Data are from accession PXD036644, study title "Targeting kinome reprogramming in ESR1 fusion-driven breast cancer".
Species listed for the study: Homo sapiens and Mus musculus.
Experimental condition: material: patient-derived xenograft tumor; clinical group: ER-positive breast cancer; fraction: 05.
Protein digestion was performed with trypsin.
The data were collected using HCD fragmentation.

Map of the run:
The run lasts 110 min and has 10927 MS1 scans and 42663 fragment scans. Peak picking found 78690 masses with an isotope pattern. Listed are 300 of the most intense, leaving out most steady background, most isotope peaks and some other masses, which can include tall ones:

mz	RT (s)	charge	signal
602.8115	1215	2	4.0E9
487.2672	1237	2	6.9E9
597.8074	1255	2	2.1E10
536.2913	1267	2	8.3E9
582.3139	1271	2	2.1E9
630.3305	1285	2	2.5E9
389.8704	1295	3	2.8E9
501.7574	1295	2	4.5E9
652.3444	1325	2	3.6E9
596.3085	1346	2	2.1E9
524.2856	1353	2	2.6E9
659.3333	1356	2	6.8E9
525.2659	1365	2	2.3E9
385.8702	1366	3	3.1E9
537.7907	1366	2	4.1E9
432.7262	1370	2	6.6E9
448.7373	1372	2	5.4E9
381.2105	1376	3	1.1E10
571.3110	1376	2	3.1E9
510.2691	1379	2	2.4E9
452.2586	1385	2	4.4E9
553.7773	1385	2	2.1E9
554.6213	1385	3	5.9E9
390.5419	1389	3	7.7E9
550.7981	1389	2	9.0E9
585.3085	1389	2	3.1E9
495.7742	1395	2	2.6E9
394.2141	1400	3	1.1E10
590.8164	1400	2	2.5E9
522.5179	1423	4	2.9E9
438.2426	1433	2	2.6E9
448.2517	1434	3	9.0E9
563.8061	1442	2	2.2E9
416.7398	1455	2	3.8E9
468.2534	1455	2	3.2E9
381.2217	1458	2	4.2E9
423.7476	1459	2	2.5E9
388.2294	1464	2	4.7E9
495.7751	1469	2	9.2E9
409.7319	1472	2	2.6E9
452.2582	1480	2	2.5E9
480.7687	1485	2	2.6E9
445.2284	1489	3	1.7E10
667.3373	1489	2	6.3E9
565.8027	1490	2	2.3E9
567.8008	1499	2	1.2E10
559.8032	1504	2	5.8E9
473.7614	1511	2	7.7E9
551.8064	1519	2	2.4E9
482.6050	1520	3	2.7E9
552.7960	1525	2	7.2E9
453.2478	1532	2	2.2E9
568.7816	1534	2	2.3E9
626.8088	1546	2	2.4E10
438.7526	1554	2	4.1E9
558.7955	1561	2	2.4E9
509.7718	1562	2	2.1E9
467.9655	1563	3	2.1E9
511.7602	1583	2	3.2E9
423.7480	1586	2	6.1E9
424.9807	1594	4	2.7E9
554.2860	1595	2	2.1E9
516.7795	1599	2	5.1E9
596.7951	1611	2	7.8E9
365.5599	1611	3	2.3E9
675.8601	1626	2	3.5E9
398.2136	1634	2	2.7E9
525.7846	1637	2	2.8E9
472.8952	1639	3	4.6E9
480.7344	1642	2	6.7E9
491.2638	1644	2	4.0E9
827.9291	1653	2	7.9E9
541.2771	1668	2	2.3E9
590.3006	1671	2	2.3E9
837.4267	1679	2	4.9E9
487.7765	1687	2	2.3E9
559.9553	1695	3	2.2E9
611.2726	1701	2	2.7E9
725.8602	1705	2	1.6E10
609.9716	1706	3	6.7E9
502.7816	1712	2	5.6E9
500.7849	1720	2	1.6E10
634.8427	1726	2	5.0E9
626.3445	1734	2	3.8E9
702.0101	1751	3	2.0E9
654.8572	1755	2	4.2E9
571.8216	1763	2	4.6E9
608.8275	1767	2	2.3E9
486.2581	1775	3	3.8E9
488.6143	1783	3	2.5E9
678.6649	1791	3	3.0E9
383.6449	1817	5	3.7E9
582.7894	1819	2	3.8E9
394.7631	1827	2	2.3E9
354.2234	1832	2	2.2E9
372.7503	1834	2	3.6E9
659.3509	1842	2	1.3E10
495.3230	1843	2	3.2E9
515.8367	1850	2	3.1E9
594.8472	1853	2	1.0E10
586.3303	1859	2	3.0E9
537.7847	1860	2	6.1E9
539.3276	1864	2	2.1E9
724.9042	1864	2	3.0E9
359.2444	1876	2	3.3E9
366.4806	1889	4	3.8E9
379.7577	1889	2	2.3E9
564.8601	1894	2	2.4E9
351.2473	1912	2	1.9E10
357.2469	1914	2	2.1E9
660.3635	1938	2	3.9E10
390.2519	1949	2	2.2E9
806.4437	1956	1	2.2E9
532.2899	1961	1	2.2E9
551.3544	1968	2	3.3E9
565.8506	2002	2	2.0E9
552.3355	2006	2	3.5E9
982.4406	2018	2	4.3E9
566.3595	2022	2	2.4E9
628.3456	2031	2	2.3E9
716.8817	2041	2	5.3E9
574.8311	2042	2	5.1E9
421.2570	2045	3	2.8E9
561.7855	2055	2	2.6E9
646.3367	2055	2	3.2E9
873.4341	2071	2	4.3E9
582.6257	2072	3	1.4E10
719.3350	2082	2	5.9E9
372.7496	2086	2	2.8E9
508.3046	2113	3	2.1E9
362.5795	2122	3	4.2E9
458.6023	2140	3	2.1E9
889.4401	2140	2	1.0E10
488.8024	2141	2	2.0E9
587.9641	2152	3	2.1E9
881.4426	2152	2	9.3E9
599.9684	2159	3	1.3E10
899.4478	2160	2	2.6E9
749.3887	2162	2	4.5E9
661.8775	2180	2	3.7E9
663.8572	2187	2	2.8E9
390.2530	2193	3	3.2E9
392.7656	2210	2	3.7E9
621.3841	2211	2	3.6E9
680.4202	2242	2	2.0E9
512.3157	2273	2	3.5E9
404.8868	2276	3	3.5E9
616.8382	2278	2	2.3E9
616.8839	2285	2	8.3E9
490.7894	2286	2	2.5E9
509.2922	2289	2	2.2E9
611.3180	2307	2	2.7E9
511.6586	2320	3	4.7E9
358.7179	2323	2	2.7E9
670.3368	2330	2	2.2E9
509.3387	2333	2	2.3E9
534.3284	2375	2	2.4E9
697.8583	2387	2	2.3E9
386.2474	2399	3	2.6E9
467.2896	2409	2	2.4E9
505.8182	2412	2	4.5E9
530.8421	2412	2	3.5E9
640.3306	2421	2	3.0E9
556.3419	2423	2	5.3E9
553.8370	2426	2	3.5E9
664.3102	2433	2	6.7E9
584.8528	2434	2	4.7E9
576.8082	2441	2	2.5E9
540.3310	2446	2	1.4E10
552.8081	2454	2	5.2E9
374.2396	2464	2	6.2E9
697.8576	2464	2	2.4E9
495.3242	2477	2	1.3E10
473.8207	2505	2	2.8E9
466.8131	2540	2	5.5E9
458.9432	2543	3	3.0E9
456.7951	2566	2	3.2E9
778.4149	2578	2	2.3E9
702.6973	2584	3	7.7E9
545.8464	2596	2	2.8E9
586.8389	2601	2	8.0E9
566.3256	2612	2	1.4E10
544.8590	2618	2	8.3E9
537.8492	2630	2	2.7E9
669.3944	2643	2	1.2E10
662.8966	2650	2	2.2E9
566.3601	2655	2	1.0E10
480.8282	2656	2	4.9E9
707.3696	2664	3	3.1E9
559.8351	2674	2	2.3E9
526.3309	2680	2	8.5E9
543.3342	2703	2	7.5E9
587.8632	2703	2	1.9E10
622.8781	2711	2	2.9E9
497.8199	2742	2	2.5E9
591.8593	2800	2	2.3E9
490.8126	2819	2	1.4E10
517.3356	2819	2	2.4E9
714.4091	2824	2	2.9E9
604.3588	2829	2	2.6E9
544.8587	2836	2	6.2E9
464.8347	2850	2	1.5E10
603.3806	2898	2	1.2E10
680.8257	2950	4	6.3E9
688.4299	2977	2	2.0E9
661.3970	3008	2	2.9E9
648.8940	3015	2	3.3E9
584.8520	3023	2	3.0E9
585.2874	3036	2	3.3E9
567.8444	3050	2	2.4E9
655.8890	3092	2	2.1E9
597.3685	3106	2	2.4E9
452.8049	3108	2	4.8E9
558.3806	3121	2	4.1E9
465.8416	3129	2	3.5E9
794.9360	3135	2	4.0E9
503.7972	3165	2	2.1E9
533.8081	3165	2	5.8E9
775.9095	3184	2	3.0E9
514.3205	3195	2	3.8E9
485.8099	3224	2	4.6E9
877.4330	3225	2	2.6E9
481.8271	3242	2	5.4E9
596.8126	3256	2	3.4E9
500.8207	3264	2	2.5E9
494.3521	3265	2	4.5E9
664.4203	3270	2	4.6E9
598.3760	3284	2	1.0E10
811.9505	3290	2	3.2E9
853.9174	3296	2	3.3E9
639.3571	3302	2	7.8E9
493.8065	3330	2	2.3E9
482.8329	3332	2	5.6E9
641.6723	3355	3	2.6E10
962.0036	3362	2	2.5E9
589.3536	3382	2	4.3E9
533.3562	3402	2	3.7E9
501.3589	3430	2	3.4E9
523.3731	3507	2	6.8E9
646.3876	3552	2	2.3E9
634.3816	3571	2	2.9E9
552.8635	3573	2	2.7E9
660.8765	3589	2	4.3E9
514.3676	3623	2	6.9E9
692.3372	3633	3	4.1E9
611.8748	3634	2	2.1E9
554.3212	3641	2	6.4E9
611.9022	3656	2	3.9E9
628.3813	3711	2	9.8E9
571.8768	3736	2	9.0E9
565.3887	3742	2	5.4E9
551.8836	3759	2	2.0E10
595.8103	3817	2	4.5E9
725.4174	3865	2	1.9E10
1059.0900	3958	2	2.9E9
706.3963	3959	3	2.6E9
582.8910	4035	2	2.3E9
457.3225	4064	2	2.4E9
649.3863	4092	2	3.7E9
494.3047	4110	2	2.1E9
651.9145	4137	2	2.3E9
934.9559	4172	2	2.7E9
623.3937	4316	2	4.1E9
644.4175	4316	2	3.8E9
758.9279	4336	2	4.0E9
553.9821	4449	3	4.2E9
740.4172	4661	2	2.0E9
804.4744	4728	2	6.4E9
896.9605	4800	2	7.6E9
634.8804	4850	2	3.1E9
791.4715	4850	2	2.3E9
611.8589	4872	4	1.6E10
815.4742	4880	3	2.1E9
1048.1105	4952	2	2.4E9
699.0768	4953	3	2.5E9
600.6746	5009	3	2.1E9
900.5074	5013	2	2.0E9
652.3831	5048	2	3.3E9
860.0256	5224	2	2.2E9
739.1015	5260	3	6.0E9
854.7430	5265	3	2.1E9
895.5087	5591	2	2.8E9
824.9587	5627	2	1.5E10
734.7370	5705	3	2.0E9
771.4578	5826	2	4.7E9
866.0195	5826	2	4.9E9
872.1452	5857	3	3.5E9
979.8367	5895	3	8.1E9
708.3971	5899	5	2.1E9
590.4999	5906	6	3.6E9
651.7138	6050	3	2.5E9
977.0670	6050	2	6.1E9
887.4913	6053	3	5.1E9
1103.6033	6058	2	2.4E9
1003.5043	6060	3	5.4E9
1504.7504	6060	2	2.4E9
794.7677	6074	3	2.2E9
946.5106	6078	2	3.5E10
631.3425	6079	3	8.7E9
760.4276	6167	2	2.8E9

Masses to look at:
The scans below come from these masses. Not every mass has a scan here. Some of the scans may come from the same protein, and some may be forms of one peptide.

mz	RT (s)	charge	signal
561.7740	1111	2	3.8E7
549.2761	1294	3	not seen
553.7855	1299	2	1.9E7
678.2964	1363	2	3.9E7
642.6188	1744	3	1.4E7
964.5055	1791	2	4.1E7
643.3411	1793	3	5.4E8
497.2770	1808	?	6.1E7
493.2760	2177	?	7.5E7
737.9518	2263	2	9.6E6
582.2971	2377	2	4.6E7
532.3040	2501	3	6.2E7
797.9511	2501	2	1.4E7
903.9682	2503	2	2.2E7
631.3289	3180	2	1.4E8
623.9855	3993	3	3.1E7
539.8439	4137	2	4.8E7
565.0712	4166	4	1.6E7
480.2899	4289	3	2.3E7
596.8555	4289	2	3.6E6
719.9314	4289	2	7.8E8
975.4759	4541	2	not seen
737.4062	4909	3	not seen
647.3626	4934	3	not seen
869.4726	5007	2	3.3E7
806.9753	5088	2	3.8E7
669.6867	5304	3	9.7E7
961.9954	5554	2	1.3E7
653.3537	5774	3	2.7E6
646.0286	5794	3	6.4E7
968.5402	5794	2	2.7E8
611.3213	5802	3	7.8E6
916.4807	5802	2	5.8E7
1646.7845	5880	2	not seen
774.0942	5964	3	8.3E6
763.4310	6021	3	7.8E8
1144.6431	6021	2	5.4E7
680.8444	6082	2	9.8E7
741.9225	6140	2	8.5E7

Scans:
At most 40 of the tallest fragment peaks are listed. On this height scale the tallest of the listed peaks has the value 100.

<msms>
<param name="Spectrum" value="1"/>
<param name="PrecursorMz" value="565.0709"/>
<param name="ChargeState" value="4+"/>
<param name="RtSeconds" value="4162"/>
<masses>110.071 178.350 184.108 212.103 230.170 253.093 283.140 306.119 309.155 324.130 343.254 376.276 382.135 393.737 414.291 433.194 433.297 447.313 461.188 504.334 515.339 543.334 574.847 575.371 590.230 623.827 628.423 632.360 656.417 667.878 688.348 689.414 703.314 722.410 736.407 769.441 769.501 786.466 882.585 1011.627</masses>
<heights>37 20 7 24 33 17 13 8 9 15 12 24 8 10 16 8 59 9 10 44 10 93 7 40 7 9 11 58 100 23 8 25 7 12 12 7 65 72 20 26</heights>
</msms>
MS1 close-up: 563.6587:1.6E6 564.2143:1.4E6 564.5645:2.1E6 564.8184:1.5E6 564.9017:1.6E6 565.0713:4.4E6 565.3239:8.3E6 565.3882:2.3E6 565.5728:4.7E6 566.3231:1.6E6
Explained peaks:
656.42 b4
543.33 b3
786.47 y6
769.50 b5
433.30 y2
632.36 b9 2+
504.33 y3
575.37 y4
110.07 immonium H
230.17 tag ion
1011.63 b7
689.41 y5
376.28 y1
212.10 int(PN)
667.88 b10 2+
882.59 b6
253.09 int(HD)
414.29 b2
324.13 int(HDA)
283.14 int(PNA)
343.25 b1
736.41 b11 2+
628.42 a4
515.34 a3
393.74 y6 2+
461.19 int(HDAH)
623.83 y10 2+
382.14 int(EHD)
688.35 y11 2+
769.44 y6-NH3
184.11 int(PN-CO)
574.85 b8 2+
Peptide candidates: {"(+229.16)-LAELLLEHDAHPNAAGK(+229.16)": "99%"}
Protein: Ankyrin-1 (Ank1, Q02357, Mus musculus)

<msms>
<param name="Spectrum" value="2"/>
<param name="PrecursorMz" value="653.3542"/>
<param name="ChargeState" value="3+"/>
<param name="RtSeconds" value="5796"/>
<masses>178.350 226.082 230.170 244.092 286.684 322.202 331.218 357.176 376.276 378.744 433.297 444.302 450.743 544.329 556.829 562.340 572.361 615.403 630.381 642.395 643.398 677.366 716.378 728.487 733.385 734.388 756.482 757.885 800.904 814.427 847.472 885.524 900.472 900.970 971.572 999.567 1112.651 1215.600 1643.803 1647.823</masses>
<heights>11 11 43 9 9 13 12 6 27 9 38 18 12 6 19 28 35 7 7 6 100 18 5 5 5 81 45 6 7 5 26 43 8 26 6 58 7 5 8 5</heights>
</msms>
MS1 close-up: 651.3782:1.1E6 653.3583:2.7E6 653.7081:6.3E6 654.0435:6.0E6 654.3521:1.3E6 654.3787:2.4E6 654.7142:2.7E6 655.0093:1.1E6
Explained peaks: none made
Peptide candidates: not identified

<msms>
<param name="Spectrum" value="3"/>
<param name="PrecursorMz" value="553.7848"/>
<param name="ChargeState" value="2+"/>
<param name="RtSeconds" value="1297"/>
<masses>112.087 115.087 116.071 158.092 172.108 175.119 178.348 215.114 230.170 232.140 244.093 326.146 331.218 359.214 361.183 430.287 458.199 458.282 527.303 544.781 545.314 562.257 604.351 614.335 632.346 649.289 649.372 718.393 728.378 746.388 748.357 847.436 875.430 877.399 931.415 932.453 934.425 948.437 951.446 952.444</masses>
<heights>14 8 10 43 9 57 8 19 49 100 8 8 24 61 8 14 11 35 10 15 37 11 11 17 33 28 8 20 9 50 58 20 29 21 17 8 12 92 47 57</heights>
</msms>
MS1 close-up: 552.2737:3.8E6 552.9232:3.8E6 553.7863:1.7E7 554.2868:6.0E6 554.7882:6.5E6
Explained peaks:
232.14 y2
359.21 b1
748.36 y7
175.12 y1
746.39 b5
230.17 tag ion
158.09 y1-NH3
545.31 b3
458.28 b2
632.35 b4
875.43 b6
649.29 y6
331.22 a1
847.44 a6
718.39 a5
215.11 y2-NH3
614.34 b4-H2O
544.78 prec-H2O 2+
430.29 a2
112.09 immonium R-NH3
458.20 y4-NH3
562.26 y5
604.35 a4
527.30 b3-H2O
728.38 b5-H2O
361.18 y3
244.09 int(NE)
932.45 b7
Peptide candidates: {"(+229.16)-EVSSNEGR": "99%"}
Protein: Ras-related protein Rap-2a (Rap2a, Q80ZJ1, Mus musculus)

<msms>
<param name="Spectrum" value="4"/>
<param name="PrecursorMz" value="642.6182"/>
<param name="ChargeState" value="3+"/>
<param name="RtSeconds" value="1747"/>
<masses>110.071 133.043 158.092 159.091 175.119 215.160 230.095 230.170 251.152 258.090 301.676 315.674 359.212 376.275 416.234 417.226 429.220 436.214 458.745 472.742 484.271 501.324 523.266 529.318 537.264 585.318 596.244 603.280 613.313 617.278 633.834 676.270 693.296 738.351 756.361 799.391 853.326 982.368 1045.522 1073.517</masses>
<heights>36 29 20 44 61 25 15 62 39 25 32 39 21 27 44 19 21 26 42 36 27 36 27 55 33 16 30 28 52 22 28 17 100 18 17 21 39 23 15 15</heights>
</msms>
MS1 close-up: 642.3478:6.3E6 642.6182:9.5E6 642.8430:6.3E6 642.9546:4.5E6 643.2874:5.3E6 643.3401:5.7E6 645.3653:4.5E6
Explained peaks:
693.30 y6
230.17 tag ion
175.12 y1
613.31 b3-NH3
159.09 immonium W
251.15 b2 2+
315.67 b3 2+
853.33 y7
472.74 b5 2+
537.26 b6 2+
596.24 y5
133.04 immonium C(cam)
484.27 b2-NH3
436.21 y4
258.09 int(C(+57.02)P)
982.37 y8
617.28 b7 2+
799.39 b4-NH3
158.09 y1-NH3
676.27 y6-NH3
1073.52 b6
230.10 int(C(+57.02)P-CO)
1045.52 a6
Peptide candidates: {"(+229.16)-RDEWQEC(+57.02)PC(+57.02)SSSR": "99%"}
Protein: Kelch repeat and BTB domain-containing protein 11 (KBTBD11, O94819)

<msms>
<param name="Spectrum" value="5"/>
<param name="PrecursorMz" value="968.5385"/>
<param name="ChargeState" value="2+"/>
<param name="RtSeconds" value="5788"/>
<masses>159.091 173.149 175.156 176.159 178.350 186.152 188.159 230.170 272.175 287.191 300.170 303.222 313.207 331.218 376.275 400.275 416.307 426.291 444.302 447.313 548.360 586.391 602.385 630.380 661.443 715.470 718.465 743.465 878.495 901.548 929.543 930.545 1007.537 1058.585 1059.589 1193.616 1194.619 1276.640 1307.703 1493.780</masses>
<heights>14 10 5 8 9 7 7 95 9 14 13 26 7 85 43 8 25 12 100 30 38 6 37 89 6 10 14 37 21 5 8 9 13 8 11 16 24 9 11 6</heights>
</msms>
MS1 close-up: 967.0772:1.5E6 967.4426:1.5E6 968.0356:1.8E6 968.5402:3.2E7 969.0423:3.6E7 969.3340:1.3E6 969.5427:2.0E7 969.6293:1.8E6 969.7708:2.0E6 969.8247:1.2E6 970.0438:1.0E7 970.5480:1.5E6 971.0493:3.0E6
Explained peaks:
444.30 b2
230.17 tag ion
630.38 b3
331.22 b1
376.28 y1
548.36 y3
743.47 b4
602.39 a3
447.31 y2
303.22 a1
416.31 a2
1194.62 y8 M+1
878.50 y6
1193.62 y8
718.47 y5
159.09 immonium W
300.17 int(LW)
1007.54 y7
426.29 b2-H2O
715.47 a4
930.55 b5 M+1
272.18 int(LW-CO)
929.54 b5
1058.59 b6
661.44 y4
901.55 a5
Peptide candidates: {"(+229.16)-TLWIWEC(+57.02)GITAK(+229.16)": "99%"}
Protein: Ribonuclease inhibitor (RNH1, P13489)

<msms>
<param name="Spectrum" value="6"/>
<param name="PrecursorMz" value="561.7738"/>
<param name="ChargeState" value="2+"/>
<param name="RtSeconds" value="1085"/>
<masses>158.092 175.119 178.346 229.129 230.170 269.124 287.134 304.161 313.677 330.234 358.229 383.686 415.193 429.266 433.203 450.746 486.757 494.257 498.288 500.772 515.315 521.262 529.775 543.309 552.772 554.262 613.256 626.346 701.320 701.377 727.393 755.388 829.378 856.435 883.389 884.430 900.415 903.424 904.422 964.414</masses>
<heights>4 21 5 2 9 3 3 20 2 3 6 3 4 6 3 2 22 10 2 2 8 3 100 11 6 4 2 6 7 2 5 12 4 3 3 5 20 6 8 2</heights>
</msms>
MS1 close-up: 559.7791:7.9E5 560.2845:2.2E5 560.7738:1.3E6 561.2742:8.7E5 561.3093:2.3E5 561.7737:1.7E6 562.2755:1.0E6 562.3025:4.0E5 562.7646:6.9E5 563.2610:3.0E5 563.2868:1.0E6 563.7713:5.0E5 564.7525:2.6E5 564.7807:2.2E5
Explained peaks:
529.78 prec-CH4SO 2+
175.12 y1
304.16 y2
755.39 b5-CH4SO
543.31 b3
230.17 tag ion
515.32 a3
701.32 y6-CH4SO
626.35 b4-CH4SO
552.77 prec-H2O 2+
358.23 b1
429.27 b2
884.43 b6-CH4SO
158.09 y1-NH3
415.19 y3-H2O
330.23 a1
287.13 y2-NH3
433.20 y3
Peptide candidates: {"(+229.16)-QANM(+15.99)EER": "99%"}
Protein: Gelsolin (Gsn, P13020, Mus musculus)

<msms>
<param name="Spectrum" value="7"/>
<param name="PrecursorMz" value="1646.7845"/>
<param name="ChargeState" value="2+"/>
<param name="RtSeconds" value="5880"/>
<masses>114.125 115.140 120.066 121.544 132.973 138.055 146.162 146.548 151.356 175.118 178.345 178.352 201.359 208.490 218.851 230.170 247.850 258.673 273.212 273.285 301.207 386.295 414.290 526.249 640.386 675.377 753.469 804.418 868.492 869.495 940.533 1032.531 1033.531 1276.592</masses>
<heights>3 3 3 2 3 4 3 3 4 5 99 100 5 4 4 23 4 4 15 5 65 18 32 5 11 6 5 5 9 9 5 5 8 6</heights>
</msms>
Explained peaks:
301.21 b1
414.29 b2
230.17 tag ion
386.30 a2
273.21 a1
640.39 b4
869.50 b6 M+1
868.49 b6
1033.53 y9 M+1
1276.59 y11
675.38 y6
175.12 y1
1032.53 y9
526.25 int(PELDA)
753.47 b5
804.42 y7
Peptide candidates: {"(+229.16)-AIPELDAYEAEGLALDDEDVEELTASQR as its M+1 isotope": "90%"}
Protein: DNA replication licensing factor MCM2 (MCM2, P49736)

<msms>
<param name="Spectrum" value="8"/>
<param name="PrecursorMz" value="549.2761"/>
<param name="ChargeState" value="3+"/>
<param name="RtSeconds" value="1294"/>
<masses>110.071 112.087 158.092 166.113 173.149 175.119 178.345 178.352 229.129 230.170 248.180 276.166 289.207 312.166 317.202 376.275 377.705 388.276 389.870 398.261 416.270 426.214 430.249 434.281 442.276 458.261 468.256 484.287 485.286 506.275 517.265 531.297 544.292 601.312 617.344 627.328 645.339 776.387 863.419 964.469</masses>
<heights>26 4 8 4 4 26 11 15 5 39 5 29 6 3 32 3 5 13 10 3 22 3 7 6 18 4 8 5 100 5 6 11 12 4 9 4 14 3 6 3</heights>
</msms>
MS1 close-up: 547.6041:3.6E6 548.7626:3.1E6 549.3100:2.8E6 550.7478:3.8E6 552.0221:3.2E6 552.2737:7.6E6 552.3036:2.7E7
Explained peaks:
230.17 tag ion
276.17 y2
175.12 y1
110.07 immonium H
645.34 b4
544.29 b3
617.34 a4
158.09 y1-NH3
430.25 b2
863.42 y8
627.33 b4-H2O
112.09 immonium R-NH3
776.39 y7
426.21 b6-H2O 2+
Peptide candidates: {"(+229.16)-AENTHSTGQVDTR as its M+1 isotope": "99%"}
Protein: Ankyrin repeat and KH domain containing 1 (Ankhd1, E9PUR0, Mus musculus)

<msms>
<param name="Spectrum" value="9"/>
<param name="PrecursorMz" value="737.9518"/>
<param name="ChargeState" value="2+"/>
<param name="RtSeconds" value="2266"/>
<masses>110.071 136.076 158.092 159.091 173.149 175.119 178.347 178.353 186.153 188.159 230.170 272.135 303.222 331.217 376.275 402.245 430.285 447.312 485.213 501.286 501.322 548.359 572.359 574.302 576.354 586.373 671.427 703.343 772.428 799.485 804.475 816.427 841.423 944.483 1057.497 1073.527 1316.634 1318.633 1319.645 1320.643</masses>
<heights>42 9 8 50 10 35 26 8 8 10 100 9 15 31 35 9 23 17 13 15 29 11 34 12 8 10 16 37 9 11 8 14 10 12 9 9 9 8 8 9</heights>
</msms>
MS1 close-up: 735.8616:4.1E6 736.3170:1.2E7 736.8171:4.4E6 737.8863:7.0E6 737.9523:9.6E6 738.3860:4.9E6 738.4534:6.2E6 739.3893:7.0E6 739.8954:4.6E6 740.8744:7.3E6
Explained peaks:
230.17 tag ion
376.28 y1
572.36 b4
331.22 b1
501.32 b3
430.29 b2
447.31 y2
671.43 b5
303.22 a1
548.36 y3
799.49 b6
804.48 y5
Peptide candidates: {"(+229.16)-TVAAVQQTAK(+229.16)": "99%"}
Protein: TBC1 domain family member 1 (TBC1D1, Q86TI0)

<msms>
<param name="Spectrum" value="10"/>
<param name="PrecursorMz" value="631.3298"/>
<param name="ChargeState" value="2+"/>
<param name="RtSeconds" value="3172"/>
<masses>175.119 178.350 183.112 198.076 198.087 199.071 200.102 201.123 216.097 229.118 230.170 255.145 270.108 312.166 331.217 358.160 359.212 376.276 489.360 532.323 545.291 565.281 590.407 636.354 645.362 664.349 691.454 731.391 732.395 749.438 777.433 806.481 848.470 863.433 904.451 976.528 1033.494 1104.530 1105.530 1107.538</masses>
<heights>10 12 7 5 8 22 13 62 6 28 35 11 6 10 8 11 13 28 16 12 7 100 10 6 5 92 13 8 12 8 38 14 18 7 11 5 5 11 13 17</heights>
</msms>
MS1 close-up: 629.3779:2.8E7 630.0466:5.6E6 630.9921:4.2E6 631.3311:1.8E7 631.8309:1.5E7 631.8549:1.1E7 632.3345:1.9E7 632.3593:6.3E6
Explained peaks:
230.17 tag ion
359.21 b1
255.15 y2-NH3
312.17 y3-NH3
175.12 y1
731.39 b4
331.22 a1
545.29 b2
Peptide candidates: {"(+229.16)-EWVSMAGPR": "90%"}
Protein: DNA replication licensing factor MCM2 (MCM2, P49736)

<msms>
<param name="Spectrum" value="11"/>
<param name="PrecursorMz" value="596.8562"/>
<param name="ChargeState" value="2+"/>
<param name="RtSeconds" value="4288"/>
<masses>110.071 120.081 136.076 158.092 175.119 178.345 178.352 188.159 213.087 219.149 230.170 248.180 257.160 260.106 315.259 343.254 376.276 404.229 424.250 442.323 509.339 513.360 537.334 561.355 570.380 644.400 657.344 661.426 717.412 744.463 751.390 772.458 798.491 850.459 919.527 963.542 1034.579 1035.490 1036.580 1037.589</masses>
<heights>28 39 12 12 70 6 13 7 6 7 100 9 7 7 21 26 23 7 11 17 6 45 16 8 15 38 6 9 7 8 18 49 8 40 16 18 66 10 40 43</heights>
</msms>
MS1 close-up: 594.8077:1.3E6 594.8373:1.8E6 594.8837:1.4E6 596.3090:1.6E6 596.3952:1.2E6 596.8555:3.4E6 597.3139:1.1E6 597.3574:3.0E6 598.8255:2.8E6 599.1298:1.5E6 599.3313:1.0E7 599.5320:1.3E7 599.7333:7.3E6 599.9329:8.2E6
Explained peaks:
230.17 tag ion
175.12 y1
772.46 b5
513.36 b3
850.46 y7
120.08 immonium F
644.40 b4
343.25 b1
315.26 a1
751.39 y6
442.32 b2
919.53 b6
158.09 y1-NH3
744.46 a5
257.16 y2-NH3
404.23 y3-NH3
260.11 int(MQ)
Peptide candidates: {"(+229.16)-IVAMQFVR": "99%"}
Protein: Dihydropyrimidine dehydrogenase [NADP(+)] (DPYD, Q12882)

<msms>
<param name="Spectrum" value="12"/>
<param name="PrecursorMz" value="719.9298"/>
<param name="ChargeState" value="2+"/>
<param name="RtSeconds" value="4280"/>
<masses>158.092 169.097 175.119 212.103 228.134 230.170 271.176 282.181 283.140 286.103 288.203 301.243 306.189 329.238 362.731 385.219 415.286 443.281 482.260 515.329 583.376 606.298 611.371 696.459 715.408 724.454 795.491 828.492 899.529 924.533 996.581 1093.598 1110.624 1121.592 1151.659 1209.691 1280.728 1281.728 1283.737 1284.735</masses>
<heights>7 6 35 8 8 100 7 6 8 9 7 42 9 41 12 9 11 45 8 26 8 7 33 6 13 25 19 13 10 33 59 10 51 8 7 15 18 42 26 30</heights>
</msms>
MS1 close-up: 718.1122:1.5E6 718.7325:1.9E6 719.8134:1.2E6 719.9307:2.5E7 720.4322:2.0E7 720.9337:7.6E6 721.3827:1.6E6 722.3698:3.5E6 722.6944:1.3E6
Explained peaks:
230.17 tag ion
996.58 y9
1110.62 y10
443.28 b2
301.24 a1
329.24 b1
175.12 y1
611.37 b4
924.53 b7
515.33 y4
724.45 b5
795.49 b6
715.41 y6
828.49 y7
415.29 a2
1093.60 y10-NH3
899.53 y8
385.22 y3-NH3
482.26 int(PALAE)
228.13 int(LN)
212.10 int(NP)
283.14 int(NPA)
583.38 a4
271.18 y2-NH3
158.09 y1-NH3
288.20 y2
1151.66 b9
282.18 int(PAL)
169.10 int(PA)
696.46 a5
Peptide candidates: {"(+229.16)-VNPALAELNLR": "99%"}
Protein: Ribonuclease inhibitor (RNH1, P13489)

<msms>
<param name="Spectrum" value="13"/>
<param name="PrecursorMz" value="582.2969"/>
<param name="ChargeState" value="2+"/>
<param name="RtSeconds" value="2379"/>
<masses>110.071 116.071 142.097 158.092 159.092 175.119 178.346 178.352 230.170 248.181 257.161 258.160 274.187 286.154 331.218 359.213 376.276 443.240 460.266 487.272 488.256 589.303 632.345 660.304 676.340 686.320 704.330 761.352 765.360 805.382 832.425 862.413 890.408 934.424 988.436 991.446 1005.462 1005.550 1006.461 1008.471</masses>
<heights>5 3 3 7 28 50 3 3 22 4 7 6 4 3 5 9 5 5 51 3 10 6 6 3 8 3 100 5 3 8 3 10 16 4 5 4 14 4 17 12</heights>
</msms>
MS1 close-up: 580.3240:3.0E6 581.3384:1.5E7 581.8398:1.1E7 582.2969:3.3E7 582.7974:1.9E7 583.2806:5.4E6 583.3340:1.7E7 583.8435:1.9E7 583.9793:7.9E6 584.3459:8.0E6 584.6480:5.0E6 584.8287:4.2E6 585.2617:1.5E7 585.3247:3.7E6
Explained peaks:
704.33 b4
175.12 y1
230.17 tag ion
158.09 y1-NH3
589.30 y4
443.24 y3-NH3
331.22 b1
686.32 b4-H2O
286.15 y4-H2O 2+
Peptide candidates: {"(+229.16)-TEDEERR": "80%", "(+229.16)-EESVNSNR": "5%", "other": "15%"}
More than one sequence is compatible with the scan.
Protein: Zinc finger protein interacting with ribonucleoprotein K (Zik1, Q80YP6, Mus musculus), if the peptide is right

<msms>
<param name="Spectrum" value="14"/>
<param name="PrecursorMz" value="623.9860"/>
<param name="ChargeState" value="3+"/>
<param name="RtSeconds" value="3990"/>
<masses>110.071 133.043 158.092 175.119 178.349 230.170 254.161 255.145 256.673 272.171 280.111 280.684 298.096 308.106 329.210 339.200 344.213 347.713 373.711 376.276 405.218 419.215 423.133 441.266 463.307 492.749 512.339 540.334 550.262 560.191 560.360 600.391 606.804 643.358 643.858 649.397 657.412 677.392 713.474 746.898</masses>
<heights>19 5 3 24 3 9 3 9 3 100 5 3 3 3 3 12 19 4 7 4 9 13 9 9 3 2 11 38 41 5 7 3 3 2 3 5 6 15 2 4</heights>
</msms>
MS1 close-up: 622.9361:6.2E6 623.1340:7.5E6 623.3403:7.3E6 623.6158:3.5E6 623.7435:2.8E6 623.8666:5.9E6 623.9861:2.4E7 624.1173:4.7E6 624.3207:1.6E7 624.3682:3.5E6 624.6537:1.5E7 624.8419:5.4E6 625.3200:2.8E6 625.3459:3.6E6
Explained peaks:
272.17 y2
550.26 b7 2+
540.33 b3
175.12 y1
110.07 immonium H
344.21 b1
677.39 b4
419.22 b5 2+
339.20 b4 2+
512.34 a3
423.13 int(C(+57.02)FD)
255.15 y2-NH3
230.17 tag ion
441.27 b2
649.40 a4
133.04 immonium C(cam)
560.19 int(HC(+57.02)FD)
280.11 int(C(+57.02)F-CO)
606.80 b8 2+
254.16 y2-H2O
298.10 int(HC(+57.02))
158.09 y1-NH3
308.11 int(C(+57.02)F)
492.75 b6 2+
Peptide candidates: {"(+229.16)-NPVHC(+57.02)FDLASLDPR": "99%"}
Protein: Ribosomal RNA-processing protein 8 (RRP8, O43159)

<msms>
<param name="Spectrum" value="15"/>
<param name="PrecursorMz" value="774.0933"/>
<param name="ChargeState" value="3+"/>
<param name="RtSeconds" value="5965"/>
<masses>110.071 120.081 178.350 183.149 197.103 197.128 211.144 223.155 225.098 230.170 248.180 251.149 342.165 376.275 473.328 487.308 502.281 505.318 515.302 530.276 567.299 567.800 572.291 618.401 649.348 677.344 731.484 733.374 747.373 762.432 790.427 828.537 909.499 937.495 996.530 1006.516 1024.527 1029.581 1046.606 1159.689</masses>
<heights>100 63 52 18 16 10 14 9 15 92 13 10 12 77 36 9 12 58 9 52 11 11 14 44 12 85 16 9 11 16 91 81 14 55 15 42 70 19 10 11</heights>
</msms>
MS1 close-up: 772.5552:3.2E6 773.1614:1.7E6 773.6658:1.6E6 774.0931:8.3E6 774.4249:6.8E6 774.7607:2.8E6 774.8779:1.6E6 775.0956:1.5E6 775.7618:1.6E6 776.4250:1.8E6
Explained peaks:
110.07 immonium H
230.17 tag ion
790.43 b5
677.34 b4
828.54 y5
376.28 y1
1024.53 b7
120.08 immonium F
505.32 y2
937.50 b6
530.28 b3
618.40 y3
1006.52 b7-H2O
1029.58 y6-NH3
183.15 int(PL-CO)
197.10 int(SH-CO)
762.43 a5
731.48 y4
996.53 a7
225.10 int(SH)
909.50 a6
572.29 b8-H2O 2+
211.14 int(PL)
502.28 a3
649.35 a4
1159.69 y7
1046.61 y6
251.15 int(HL)
223.16 int(HL-CO)
487.31 y2-H2O
Peptide candidates: {"(+229.16)-GNEFLFSHLW(+31.99)PLIEK(+229.16)": "90%"}
Protein: Isoamyl acetate-hydrolyzing esterase 1 homolog (IAH1, Q2TAA2)

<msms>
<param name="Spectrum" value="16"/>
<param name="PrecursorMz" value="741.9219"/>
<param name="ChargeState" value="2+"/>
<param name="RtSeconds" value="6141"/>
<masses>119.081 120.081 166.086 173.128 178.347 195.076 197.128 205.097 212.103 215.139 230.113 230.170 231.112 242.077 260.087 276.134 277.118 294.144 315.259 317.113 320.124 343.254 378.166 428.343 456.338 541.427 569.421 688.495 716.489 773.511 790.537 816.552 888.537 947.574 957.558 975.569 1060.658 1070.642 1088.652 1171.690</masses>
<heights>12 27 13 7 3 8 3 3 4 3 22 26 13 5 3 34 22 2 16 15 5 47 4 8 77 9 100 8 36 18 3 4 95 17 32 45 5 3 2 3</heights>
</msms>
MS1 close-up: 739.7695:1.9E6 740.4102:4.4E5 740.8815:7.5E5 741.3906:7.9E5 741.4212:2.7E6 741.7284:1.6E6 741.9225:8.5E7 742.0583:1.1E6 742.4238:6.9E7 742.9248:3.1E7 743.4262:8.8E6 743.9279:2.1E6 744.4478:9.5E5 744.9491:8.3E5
Explained peaks:
569.42 b3
888.54 b6
456.34 b2
343.25 b1
975.57 b7
716.49 b4
276.13 y2-H2O
957.56 b7-H2O
120.08 immonium F
230.17 tag ion
277.12 y2-NH3
230.11 int(TQ)
773.51 b5
947.57 a7
315.26 a1
166.09 y1
541.43 a3
428.34 a2
688.50 a4
320.12 int(FGD)
1060.66 a8
242.08 int(GDS-H2O)
212.10 int(TQ-H2O)
378.17 y3-NH3
215.14 int(IT)
260.09 int(GDS)
1070.64 b8-H2O
205.10 int(FG)
1171.69 b9-H2O
197.13 int(IT-H2O)
294.14 y2
1088.65 b8
Peptide candidates: {"(+229.16)-LLLFGDSITQF": "99%"}
Protein: Isoamyl acetate-hydrolyzing esterase 1 homolog (IAH1, Q2TAA2)

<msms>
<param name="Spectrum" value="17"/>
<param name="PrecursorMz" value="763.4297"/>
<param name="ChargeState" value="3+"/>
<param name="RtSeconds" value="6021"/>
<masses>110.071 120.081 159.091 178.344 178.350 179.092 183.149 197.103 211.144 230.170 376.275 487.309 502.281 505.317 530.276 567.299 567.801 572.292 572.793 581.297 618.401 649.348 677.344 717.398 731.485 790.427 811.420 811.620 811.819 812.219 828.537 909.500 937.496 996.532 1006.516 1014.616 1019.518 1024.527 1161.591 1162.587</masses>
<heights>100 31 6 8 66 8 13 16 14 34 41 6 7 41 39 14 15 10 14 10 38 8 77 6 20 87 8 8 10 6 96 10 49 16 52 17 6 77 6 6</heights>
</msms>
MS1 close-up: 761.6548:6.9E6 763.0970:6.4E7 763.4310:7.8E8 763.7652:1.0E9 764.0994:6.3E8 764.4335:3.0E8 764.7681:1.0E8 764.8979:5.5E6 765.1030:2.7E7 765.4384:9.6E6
Relative to scan 15, this peptide measures about 31.99 Da lighter. Shared peaks include scan 15's b5, b6, b7, y1, y2, y3, y4 and y5. Shifted by that mass: that scan's y6 to 1014.62.
Explained peaks:
110.07 immonium H
828.54 y5
790.43 b5
677.34 b4
1024.53 b7
1006.52 b7-H2O
937.50 b6
505.32 y2
376.28 y1
530.28 b3
618.40 y3
230.17 tag ion
120.08 immonium F
731.49 y4
1014.62 y6
996.53 a7
572.79 b8-H2O 2+ M+1
211.14 int(PL)
183.15 int(PL-CO)
581.30 b8 2+
572.29 b8-H2O 2+
909.50 a6
649.35 a4
502.28 a3
159.09 immonium W
487.31 y2-H2O
1162.59 b8 M+1
1161.59 b8
Peptide candidates: {"(+229.16)-GNEFLFSHLWPLIEK(+229.16)": "99%"}
Protein: Isoamyl acetate-hydrolyzing esterase 1 homolog (IAH1, Q2TAA2)

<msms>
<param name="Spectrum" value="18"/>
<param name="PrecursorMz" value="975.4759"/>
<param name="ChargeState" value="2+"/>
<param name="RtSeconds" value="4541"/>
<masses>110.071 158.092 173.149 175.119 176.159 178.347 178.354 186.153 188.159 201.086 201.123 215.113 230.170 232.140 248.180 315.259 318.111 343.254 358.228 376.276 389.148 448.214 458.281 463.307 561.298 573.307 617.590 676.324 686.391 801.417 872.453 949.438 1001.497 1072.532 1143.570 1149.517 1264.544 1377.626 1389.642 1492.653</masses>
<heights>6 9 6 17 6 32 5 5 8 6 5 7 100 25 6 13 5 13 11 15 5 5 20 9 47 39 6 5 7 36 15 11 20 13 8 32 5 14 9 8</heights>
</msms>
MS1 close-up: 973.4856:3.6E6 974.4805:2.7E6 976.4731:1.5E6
Explained peaks:
230.17 tag ion
561.30 y5
573.31 b3
801.42 b5
1149.52 y11
232.14 y2
1001.50 b7
458.28 b2
175.12 y1
872.45 b6
1377.63 y13
315.26 a1
1072.53 b8
343.25 b1
949.44 y9
158.09 y1-NH3
1389.64 b11
1492.65 y14
1143.57 b9
686.39 b4
215.11 y2-NH3
201.09 int(AE)
448.21 y4
1264.54 y12
389.15 int(AAMD)
318.11 int(AMD)
676.32 y6
201.12 int(IS)
Peptide candidates: {"(+229.16)-IDDLDAEAAMDISEGR": "90%"}
Protein: Ubiquitin carboxyl-terminal hydrolase 5 (USP5, P45974)

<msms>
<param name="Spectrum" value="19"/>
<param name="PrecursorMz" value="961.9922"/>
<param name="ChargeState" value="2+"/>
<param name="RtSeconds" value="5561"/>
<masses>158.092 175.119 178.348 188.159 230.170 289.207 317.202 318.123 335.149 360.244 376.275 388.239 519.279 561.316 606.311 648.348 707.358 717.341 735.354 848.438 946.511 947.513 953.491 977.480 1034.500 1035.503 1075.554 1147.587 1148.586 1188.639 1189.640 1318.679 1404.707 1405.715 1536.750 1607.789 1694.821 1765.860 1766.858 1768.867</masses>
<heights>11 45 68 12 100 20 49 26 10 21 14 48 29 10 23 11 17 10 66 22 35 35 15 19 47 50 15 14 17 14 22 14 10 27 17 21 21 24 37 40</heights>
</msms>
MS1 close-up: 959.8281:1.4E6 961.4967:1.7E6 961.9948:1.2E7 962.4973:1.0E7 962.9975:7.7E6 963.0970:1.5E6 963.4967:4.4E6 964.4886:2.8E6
Explained peaks:
230.17 tag ion
735.35 b5
1035.50 b8 M+1
317.20 b1
388.24 b2
1034.50 b8
175.12 y1
947.51 y8 M+1
946.51 y8
519.28 b3
318.12 y2-NH3
606.31 b4
848.44 b6
360.24 a2
289.21 a1
977.48 b7
707.36 a5
1148.59 b9 M+1
1075.55 y9
953.49 prec-NH3 2+
1188.64 y10
1147.59 b9
158.09 y1-NH3
648.35 y5
1404.71 y12
335.15 y2
561.32 y4
717.34 b5-H2O
Peptide candidates: {"(+229.16)-SAMSEIEGIQSLIC(+57.02)R": "99%"}
Protein: Rho guanine nucleotide exchange factor 18 (ARHGEF18, Q6ZSZ5)

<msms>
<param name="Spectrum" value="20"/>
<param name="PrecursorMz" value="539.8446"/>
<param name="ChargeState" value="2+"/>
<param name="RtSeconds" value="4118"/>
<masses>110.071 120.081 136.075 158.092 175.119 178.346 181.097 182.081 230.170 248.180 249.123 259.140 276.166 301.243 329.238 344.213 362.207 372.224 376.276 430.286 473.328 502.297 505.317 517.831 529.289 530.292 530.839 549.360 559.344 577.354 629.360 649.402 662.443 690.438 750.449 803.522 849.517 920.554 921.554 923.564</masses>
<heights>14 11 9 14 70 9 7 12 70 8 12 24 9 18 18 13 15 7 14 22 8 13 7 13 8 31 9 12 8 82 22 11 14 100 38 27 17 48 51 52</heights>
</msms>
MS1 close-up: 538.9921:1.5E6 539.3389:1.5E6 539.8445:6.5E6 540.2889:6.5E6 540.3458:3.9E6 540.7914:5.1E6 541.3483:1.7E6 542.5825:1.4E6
Explained peaks:
690.44 b4
577.35 b3
230.17 tag ion
175.12 y1
750.45 y6
803.52 b5
259.14 y2-NH3
430.29 b2
329.24 b1
301.24 a1
362.21 int(TFL)
158.09 y1-NH3
662.44 a4
549.36 a3
249.12 int(TF)
649.40 y5
120.08 immonium F
530.84 prec-H2O 2+
276.17 y2
559.34 b3-H2O
372.22 y3-NH3
Peptide candidates: {"(+229.16)-VTFLITR": "99%"}
Protein: Retrotransposon Gag-like protein 8A (RTL8A, Q9BWD3) (or a close relative)

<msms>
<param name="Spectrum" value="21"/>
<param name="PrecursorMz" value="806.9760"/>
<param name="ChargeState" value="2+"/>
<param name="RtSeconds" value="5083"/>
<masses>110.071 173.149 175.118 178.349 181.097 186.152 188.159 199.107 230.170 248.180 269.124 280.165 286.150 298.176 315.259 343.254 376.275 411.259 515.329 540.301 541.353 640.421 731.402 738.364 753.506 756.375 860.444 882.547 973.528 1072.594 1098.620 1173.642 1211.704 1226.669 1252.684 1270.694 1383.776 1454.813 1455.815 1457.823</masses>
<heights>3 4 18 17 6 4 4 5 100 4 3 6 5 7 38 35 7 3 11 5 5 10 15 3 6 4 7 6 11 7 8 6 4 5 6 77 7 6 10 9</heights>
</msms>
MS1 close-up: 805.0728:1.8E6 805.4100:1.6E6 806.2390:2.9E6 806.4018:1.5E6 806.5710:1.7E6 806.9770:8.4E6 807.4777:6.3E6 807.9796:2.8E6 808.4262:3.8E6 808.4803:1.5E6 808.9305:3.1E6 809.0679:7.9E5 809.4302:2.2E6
Explained peaks:
230.17 tag ion
1270.69 y11
315.26 a1
343.25 b1
175.12 y1
731.40 y6
973.53 y8
515.33 y4
640.42 b4
1098.62 b8
860.44 y7
1072.59 y9
298.18 int(PTV)
280.17 int(PTV-H2O)
1173.64 y10
753.51 b5
882.55 b6
181.10 int(PT-H2O)
1252.68 y11-H2O
286.15 y2-NH3
199.11 int(PT)
540.30 int(PTVLE)
541.35 b3
1211.70 b9
411.26 int(PTVL)
Peptide candidates: {"(+229.16)-LPTVLESELVQR": "99%"}
Protein: Rho guanine nucleotide exchange factor 18 (ARHGEF18, Q6ZSZ5)

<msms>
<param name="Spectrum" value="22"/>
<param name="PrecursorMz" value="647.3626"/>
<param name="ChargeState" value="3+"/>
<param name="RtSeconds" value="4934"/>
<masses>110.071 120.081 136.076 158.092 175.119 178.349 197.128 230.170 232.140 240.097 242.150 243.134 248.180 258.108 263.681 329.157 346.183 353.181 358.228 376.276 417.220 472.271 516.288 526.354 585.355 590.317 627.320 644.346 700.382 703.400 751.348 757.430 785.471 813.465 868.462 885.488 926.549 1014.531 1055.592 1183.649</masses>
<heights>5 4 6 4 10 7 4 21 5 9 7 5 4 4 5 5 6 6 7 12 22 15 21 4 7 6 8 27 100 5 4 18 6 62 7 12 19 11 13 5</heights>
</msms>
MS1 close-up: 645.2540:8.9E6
Explained peaks:
700.38 b4
813.47 b5
644.35 y6
417.22 y4
516.29 y5
230.17 tag ion
926.55 b6
757.43 y7
472.27 b2
1055.59 b7
885.49 y8
1014.53 y9
175.12 y1
240.10 int(EQ-H2O)
627.32 y6-NH3
585.36 b3
358.23 b1
242.15 int(QL)
868.46 y8-NH3
346.18 y3
785.47 a5
1183.65 b8
232.14 y2
329.16 y3-NH3
243.13 int(LE)
158.09 y1-NH3
258.11 int(EQ)
Peptide candidates: {"(+229.16)-QNLDLLEQLQVANGR": "99%"}
Protein: TBC1 domain family member 1 (TBC1D1, Q86TI0)

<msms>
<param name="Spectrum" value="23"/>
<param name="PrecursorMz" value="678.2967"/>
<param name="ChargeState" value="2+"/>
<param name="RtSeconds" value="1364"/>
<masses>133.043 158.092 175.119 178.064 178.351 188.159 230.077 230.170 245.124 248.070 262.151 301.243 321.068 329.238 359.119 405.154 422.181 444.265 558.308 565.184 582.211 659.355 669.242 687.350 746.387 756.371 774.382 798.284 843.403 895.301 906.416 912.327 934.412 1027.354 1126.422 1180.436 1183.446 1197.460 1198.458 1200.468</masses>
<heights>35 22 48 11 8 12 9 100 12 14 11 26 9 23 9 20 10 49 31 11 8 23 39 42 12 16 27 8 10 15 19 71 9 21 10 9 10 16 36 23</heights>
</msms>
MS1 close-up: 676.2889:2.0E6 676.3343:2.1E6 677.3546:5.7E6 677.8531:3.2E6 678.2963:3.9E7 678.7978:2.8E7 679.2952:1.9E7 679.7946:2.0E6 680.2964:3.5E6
Explained peaks:
230.17 tag ion
912.33 y7
444.27 b2
175.12 y1
687.35 b4
669.24 y5
133.04 immonium C(cam)
558.31 b3
774.38 b5
301.24 a1
659.36 a4
329.24 b1
158.09 y1-NH3
1027.35 y8
405.15 y3-NH3
906.42 a6
756.37 b5-H2O
895.30 y7-NH3
248.07 int(SC(+57.02))
245.12 y2-NH3
746.39 a5
262.15 y2
565.18 y4-NH3
422.18 y3
359.12 int(DNE)
321.07 int(C(+57.02)C(+57.02))
934.41 b6
230.08 int(DN)
582.21 y4
798.28 y6
Peptide candidates: {"(+229.16)-VDNESC(+57.02)C(+57.02)SR": "99%"}
Protein: Lysine-specific demethylase 3A (KDM3A, Q9Y4C1)

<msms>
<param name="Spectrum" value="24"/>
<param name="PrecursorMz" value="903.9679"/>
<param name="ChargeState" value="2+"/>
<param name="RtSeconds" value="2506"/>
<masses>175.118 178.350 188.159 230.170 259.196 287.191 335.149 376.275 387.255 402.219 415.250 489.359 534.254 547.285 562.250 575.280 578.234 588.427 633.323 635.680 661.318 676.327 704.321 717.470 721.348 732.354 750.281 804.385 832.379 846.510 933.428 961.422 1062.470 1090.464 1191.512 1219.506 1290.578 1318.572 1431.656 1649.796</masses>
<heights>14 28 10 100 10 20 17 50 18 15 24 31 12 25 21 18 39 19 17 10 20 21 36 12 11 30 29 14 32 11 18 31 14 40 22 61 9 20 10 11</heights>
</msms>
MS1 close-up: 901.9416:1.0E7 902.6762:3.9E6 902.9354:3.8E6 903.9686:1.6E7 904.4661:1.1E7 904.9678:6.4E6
Explained peaks:
230.17 tag ion
1219.51 b8
376.28 y1
1090.46 b7
704.32 b4
832.38 b5
961.42 b6
489.36 y2
547.29 a3
415.25 b2
1191.51 a8
676.33 a4
1318.57 b9
287.19 b1
588.43 y3
933.43 a6
575.28 b3
387.26 a2
1062.47 a7
804.39 a5
717.47 y4
846.51 y5
259.20 a1
1431.66 b10
1290.58 a9
Peptide candidates: {"(+229.16)-GQC(+57.02)EQEEEVLK(+229.16)": "99%"}
Protein: Lysine-specific demethylase 3A (KDM3A, Q9Y4C1)

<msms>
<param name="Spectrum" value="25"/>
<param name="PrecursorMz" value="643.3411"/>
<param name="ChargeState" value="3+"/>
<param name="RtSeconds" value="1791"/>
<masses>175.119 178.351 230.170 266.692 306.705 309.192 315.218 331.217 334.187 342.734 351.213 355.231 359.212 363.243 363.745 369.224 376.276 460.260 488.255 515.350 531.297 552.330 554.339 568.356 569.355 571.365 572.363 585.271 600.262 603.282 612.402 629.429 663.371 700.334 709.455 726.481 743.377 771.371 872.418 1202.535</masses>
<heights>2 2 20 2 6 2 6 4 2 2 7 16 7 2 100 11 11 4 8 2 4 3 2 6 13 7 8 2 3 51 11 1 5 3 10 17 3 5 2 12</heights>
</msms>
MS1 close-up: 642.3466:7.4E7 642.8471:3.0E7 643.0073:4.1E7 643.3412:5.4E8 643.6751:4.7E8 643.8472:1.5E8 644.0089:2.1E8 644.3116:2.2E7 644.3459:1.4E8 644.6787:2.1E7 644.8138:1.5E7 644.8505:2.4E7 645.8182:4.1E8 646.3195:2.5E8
Explained peaks:
363.75 y4 2+
603.28 b3
230.17 tag ion
726.48 y4
355.23 y4-NH3 2+
1202.54 b10
376.28 y1
612.40 y3-NH3
709.46 y4-NH3
488.26 b2
359.21 b1
351.21 int(PPR)
306.71 y3-NH3 2+
315.22 y3 2+
771.37 b5
663.37 y11 2+
331.22 a1
460.26 a2
743.38 a5
700.33 b4
585.27 b3-H2O
872.42 b6
266.69 y2 2+
515.35 y2-NH3
629.43 y3
Peptide candidates: {"(+229.16)-EEDPATGTGDPPRK(+229.16)": "99%"}
Protein: Ubiquitin carboxyl-terminal hydrolase 5 (USP5, P45974)

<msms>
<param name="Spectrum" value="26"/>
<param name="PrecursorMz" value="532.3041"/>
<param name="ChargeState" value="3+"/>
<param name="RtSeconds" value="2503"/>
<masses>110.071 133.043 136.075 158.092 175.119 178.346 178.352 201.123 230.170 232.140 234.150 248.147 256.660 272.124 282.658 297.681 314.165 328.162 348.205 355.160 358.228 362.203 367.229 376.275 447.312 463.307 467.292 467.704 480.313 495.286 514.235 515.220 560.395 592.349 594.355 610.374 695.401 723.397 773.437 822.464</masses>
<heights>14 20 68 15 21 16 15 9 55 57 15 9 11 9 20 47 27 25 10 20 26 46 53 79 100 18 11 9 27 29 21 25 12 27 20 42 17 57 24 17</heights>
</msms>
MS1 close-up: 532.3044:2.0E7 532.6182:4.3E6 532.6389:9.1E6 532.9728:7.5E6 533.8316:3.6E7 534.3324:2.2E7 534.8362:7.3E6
Explained peaks:
447.31 y2
376.28 y1
136.08 immonium Y
723.40 b4
230.17 tag ion
367.23 b1
297.68 b3 2+
362.20 b4 2+
610.37 y3
480.31 b2
773.44 y4
594.36 b3
822.46 b5
695.40 a4
110.07 immonium H
Peptide candidates: {"(+229.16)-HINEVYYAK(+229.16)": "99%"}
Protein: Dual specificity tyrosine-phosphorylation-regulated kinase 1A (DYRK1A, Q13627) (or a close relative)

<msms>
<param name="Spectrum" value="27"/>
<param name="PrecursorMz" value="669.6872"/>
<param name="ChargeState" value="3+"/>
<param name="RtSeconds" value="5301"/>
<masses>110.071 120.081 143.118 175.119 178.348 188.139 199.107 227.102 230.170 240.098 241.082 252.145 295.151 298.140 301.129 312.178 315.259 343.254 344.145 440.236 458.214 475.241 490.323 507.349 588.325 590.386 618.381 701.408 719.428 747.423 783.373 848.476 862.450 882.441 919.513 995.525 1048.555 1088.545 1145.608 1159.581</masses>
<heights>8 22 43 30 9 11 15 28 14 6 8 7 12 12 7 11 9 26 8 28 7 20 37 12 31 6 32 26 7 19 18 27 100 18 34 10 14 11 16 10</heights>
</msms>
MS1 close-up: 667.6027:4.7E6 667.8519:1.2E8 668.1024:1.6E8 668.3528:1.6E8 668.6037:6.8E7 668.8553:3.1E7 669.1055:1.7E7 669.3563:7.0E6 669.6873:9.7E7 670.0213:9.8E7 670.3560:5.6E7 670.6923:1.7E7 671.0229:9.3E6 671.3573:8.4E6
Explained peaks:
862.45 b5
490.32 b2
919.51 y7
618.38 b3
588.33 y4
175.12 y1
227.10 int(PE)
848.48 y6
701.41 y5
343.25 b1
120.08 immonium F
475.24 y3
747.42 b4
1145.61 y9
199.11 int(PE-CO)
230.17 tag ion
1048.56 y8
298.14 int(PEA)
295.15 y2-NH3
1088.55 b7
312.18 y2
1159.58 b8
315.26 a1
110.07 immonium H
301.13 int(YH)
719.43 a4
458.21 y3-NH3
590.39 a3
Peptide candidates: {"(+229.16)-LFQEDPEAFLLYHR": "99%"}
Protein: Ribosomal RNA-processing protein 8 (RRP8, O43159)

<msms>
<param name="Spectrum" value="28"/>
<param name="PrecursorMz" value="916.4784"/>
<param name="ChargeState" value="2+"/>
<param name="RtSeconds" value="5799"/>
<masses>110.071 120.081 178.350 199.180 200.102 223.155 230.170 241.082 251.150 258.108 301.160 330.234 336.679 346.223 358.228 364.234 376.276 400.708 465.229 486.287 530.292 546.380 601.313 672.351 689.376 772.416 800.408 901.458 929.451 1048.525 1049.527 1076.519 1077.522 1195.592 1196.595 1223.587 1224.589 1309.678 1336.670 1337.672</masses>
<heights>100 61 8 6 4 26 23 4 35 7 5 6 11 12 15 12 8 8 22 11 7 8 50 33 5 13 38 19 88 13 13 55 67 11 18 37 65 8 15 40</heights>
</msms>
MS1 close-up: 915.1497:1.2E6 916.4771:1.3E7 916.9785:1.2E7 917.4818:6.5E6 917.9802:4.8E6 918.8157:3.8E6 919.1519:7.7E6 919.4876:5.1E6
Explained peaks:
110.07 immonium H
929.45 b6
1077.52 b7 M+1
120.08 immonium F
1076.52 b7
601.31 b3
800.41 b5
1223.59 b8
251.15 int(LH)
672.35 b4
223.16 int(LH-CO)
230.17 tag ion
901.46 a6
358.23 b1
1336.67 b9
1049.53 a7 M+1
772.42 a5
1048.53 a7
364.23 int(LHL)
1195.59 a8
486.29 b2
258.11 int(QE)
330.23 a1
200.10 int(AQ)
Peptide candidates: {"(+229.16)-QQDAQEFFLHLIN": "99%"}
Protein: Ubiquitin carboxyl-terminal hydrolase 5 (USP5, P45974)

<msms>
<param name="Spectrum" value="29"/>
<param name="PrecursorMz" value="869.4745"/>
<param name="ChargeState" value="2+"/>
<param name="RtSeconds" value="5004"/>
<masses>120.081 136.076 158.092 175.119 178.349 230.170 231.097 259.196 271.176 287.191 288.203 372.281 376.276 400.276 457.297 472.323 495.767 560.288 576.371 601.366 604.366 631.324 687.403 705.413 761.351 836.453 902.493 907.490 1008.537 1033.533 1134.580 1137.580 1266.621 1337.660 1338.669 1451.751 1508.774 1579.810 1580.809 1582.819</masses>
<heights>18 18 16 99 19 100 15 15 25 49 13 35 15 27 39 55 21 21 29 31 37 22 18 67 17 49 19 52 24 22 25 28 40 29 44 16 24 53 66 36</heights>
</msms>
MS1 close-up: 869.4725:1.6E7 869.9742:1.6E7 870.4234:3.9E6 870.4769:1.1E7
Explained peaks:
230.17 tag ion
175.12 y1
705.41 b5
472.32 y4
907.49 b7
287.19 b1
836.45 b6
1338.67 y12
1266.62 b10
457.30 b3
604.37 b4
372.28 a2
601.37 y5
1337.66 b11
576.37 a4
1137.58 b9
400.28 b2
1134.58 y10
271.18 y2-NH3
1008.54 b8
1033.53 y9
902.49 y8
120.08 immonium F
687.40 b5-H2O
1451.75 y13
158.09 y1-NH3
231.10 int(TE)
259.20 a1
288.20 y2
Peptide candidates: {"(+229.16)-GLGFTMATEEAIIR": "99%"}
Protein: Major vault protein (Mvp, Q3THX5, Mus musculus)

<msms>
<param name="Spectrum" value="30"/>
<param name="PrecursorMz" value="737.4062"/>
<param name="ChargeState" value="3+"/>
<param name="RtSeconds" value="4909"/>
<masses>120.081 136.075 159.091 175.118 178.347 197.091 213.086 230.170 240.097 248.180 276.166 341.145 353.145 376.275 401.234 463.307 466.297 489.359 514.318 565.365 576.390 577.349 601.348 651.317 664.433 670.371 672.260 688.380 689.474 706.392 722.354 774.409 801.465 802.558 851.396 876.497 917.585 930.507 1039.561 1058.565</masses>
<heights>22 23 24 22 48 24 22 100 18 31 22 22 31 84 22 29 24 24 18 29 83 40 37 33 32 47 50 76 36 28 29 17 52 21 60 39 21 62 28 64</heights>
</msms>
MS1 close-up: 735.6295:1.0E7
Explained peaks:
230.17 tag ion
376.28 y1
688.38 b5
1058.57 b8
930.51 b7
801.47 b6
670.37 b5-H2O
577.35 y3
876.50 y6
601.35 b4
463.31 y2
1039.56 y7
706.39 y4
136.08 immonium Y
401.23 b2
514.32 b3
Peptide candidates: {"(+229.16)-GNLSSLEQIYGLENSK(+229.16)": "99%"}
Protein: Cell cycle checkpoint protein RAD17 (RAD17, O75943)

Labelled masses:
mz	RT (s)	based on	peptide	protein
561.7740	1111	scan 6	(+229.16)-QANM(+15.99)EER	Gsn
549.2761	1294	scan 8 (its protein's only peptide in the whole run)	(+229.16)-AENTHSTGQVDTR as its M+1 isotope	Ankhd1 (rests on one peptide)
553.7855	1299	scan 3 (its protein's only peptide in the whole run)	(+229.16)-EVSSNEGR	Rap2a (rests on one peptide)
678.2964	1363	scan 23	(+229.16)-VDNESC(+57.02)C(+57.02)SR	KDM3A
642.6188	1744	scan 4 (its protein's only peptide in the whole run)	(+229.16)-RDEWQEC(+57.02)PC(+57.02)SSSR	KBTBD11 (rests on one peptide)
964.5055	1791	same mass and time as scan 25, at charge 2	(+229.16)-EEDPATGTGDPPRK(+229.16)	USP5
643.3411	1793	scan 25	(+229.16)-EEDPATGTGDPPRK(+229.16)	USP5
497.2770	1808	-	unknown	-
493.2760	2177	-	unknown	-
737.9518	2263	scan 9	(+229.16)-TVAAVQQTAK(+229.16)	TBC1D1
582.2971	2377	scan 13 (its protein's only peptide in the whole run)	(+229.16)-TEDEERR (uncertain)	Zik1, if the peptide is right (rests on one peptide)
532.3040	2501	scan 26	(+229.16)-HINEVYYAK(+229.16)	DYRK1A (or a close relative)
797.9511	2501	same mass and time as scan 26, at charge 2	(+229.16)-HINEVYYAK(+229.16)	DYRK1A (or a close relative)
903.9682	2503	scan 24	(+229.16)-GQC(+57.02)EQEEEVLK(+229.16)	KDM3A
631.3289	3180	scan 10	(+229.16)-EWVSMAGPR	MCM2
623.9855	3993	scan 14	(+229.16)-NPVHC(+57.02)FDLASLDPR	RRP8
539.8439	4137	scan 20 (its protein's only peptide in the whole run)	(+229.16)-VTFLITR	RTL8A (or a close relative) (rests on one peptide)
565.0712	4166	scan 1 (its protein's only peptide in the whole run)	(+229.16)-LAELLLEHDAHPNAAGK(+229.16)	Ank1 (rests on one peptide)
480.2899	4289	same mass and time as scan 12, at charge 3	(+229.16)-VNPALAELNLR	RNH1
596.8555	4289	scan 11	(+229.16)-IVAMQFVR	DPYD
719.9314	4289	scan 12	(+229.16)-VNPALAELNLR	RNH1
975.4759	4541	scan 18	(+229.16)-IDDLDAEAAMDISEGR	USP5
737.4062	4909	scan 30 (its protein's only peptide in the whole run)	(+229.16)-GNLSSLEQIYGLENSK(+229.16)	RAD17 (rests on one peptide)
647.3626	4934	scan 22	(+229.16)-QNLDLLEQLQVANGR	TBC1D1
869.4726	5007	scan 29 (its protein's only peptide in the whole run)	(+229.16)-GLGFTMATEEAIIR	Mvp (rests on one peptide)
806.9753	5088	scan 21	(+229.16)-LPTVLESELVQR	ARHGEF18
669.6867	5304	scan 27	(+229.16)-LFQEDPEAFLLYHR	RRP8
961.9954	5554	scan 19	(+229.16)-SAMSEIEGIQSLIC(+57.02)R	ARHGEF18
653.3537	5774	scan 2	unknown	-
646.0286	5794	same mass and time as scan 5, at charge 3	(+229.16)-TLWIWEC(+57.02)GITAK(+229.16)	RNH1
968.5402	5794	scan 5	(+229.16)-TLWIWEC(+57.02)GITAK(+229.16)	RNH1
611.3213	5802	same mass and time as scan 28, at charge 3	(+229.16)-QQDAQEFFLHLIN	USP5
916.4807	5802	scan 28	(+229.16)-QQDAQEFFLHLIN	USP5
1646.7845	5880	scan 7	(+229.16)-AIPELDAYEAEGLALDDEDVEELTASQR as its M+1 isotope	MCM2
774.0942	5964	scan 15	(+229.16)-GNEFLFSHLW(+31.99)PLIEK(+229.16)	IAH1
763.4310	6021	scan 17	(+229.16)-GNEFLFSHLWPLIEK(+229.16)	IAH1
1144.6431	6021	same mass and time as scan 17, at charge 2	(+229.16)-GNEFLFSHLWPLIEK(+229.16)	IAH1
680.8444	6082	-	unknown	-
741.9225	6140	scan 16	(+229.16)-LLLFGDSITQF	IAH1

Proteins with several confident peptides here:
- Scans 5 and 12: 2 peptides of Ribonuclease inhibitor (RNH1, P13489). These scans cover residues 54-64 and 260-271 of its 461 residues.
- Scans 7 and 10: 2 peptides of DNA replication licensing factor MCM2 (MCM2, P49736). These scans cover residues 83-110 and 184-192 of its 904 residues.
- Scans 9 and 22: 2 peptides of TBC1 domain family member 1 (TBC1D1, Q86TI0). These scans cover residues 372-381 and 1093-1107 of its 1168 residues.
- Scans 14 and 27: 2 peptides of Ribosomal RNA-processing protein 8 (RRP8, O43159). These scans cover residues 269-282 and 328-341 of its 456 residues.
- Scans 15, 16 and 17: 2 peptides of Isoamyl acetate-hydrolyzing esterase 1 homolog (IAH1, Q2TAA2). These scans cover residues 18-28 and 204-218 of its 248 residues.
- Scans 18, 25 and 28: 3 peptides of Ubiquitin carboxyl-terminal hydrolase 5 (USP5, P45974). These scans cover residues 81-94, 433-445 and 763-778 of its 858 residues.
- Scans 19 and 21: 2 peptides of Rho guanine nucleotide exchange factor 18 (ARHGEF18, Q6ZSZ5). These scans cover residues 874-888 and 980-991 of its 1361 residues.
- Scans 23 and 24: 2 peptides of Lysine-specific demethylase 3A (KDM3A, Q9Y4C1). These scans cover residues 491-499 and 1138-1148 of its 1321 residues.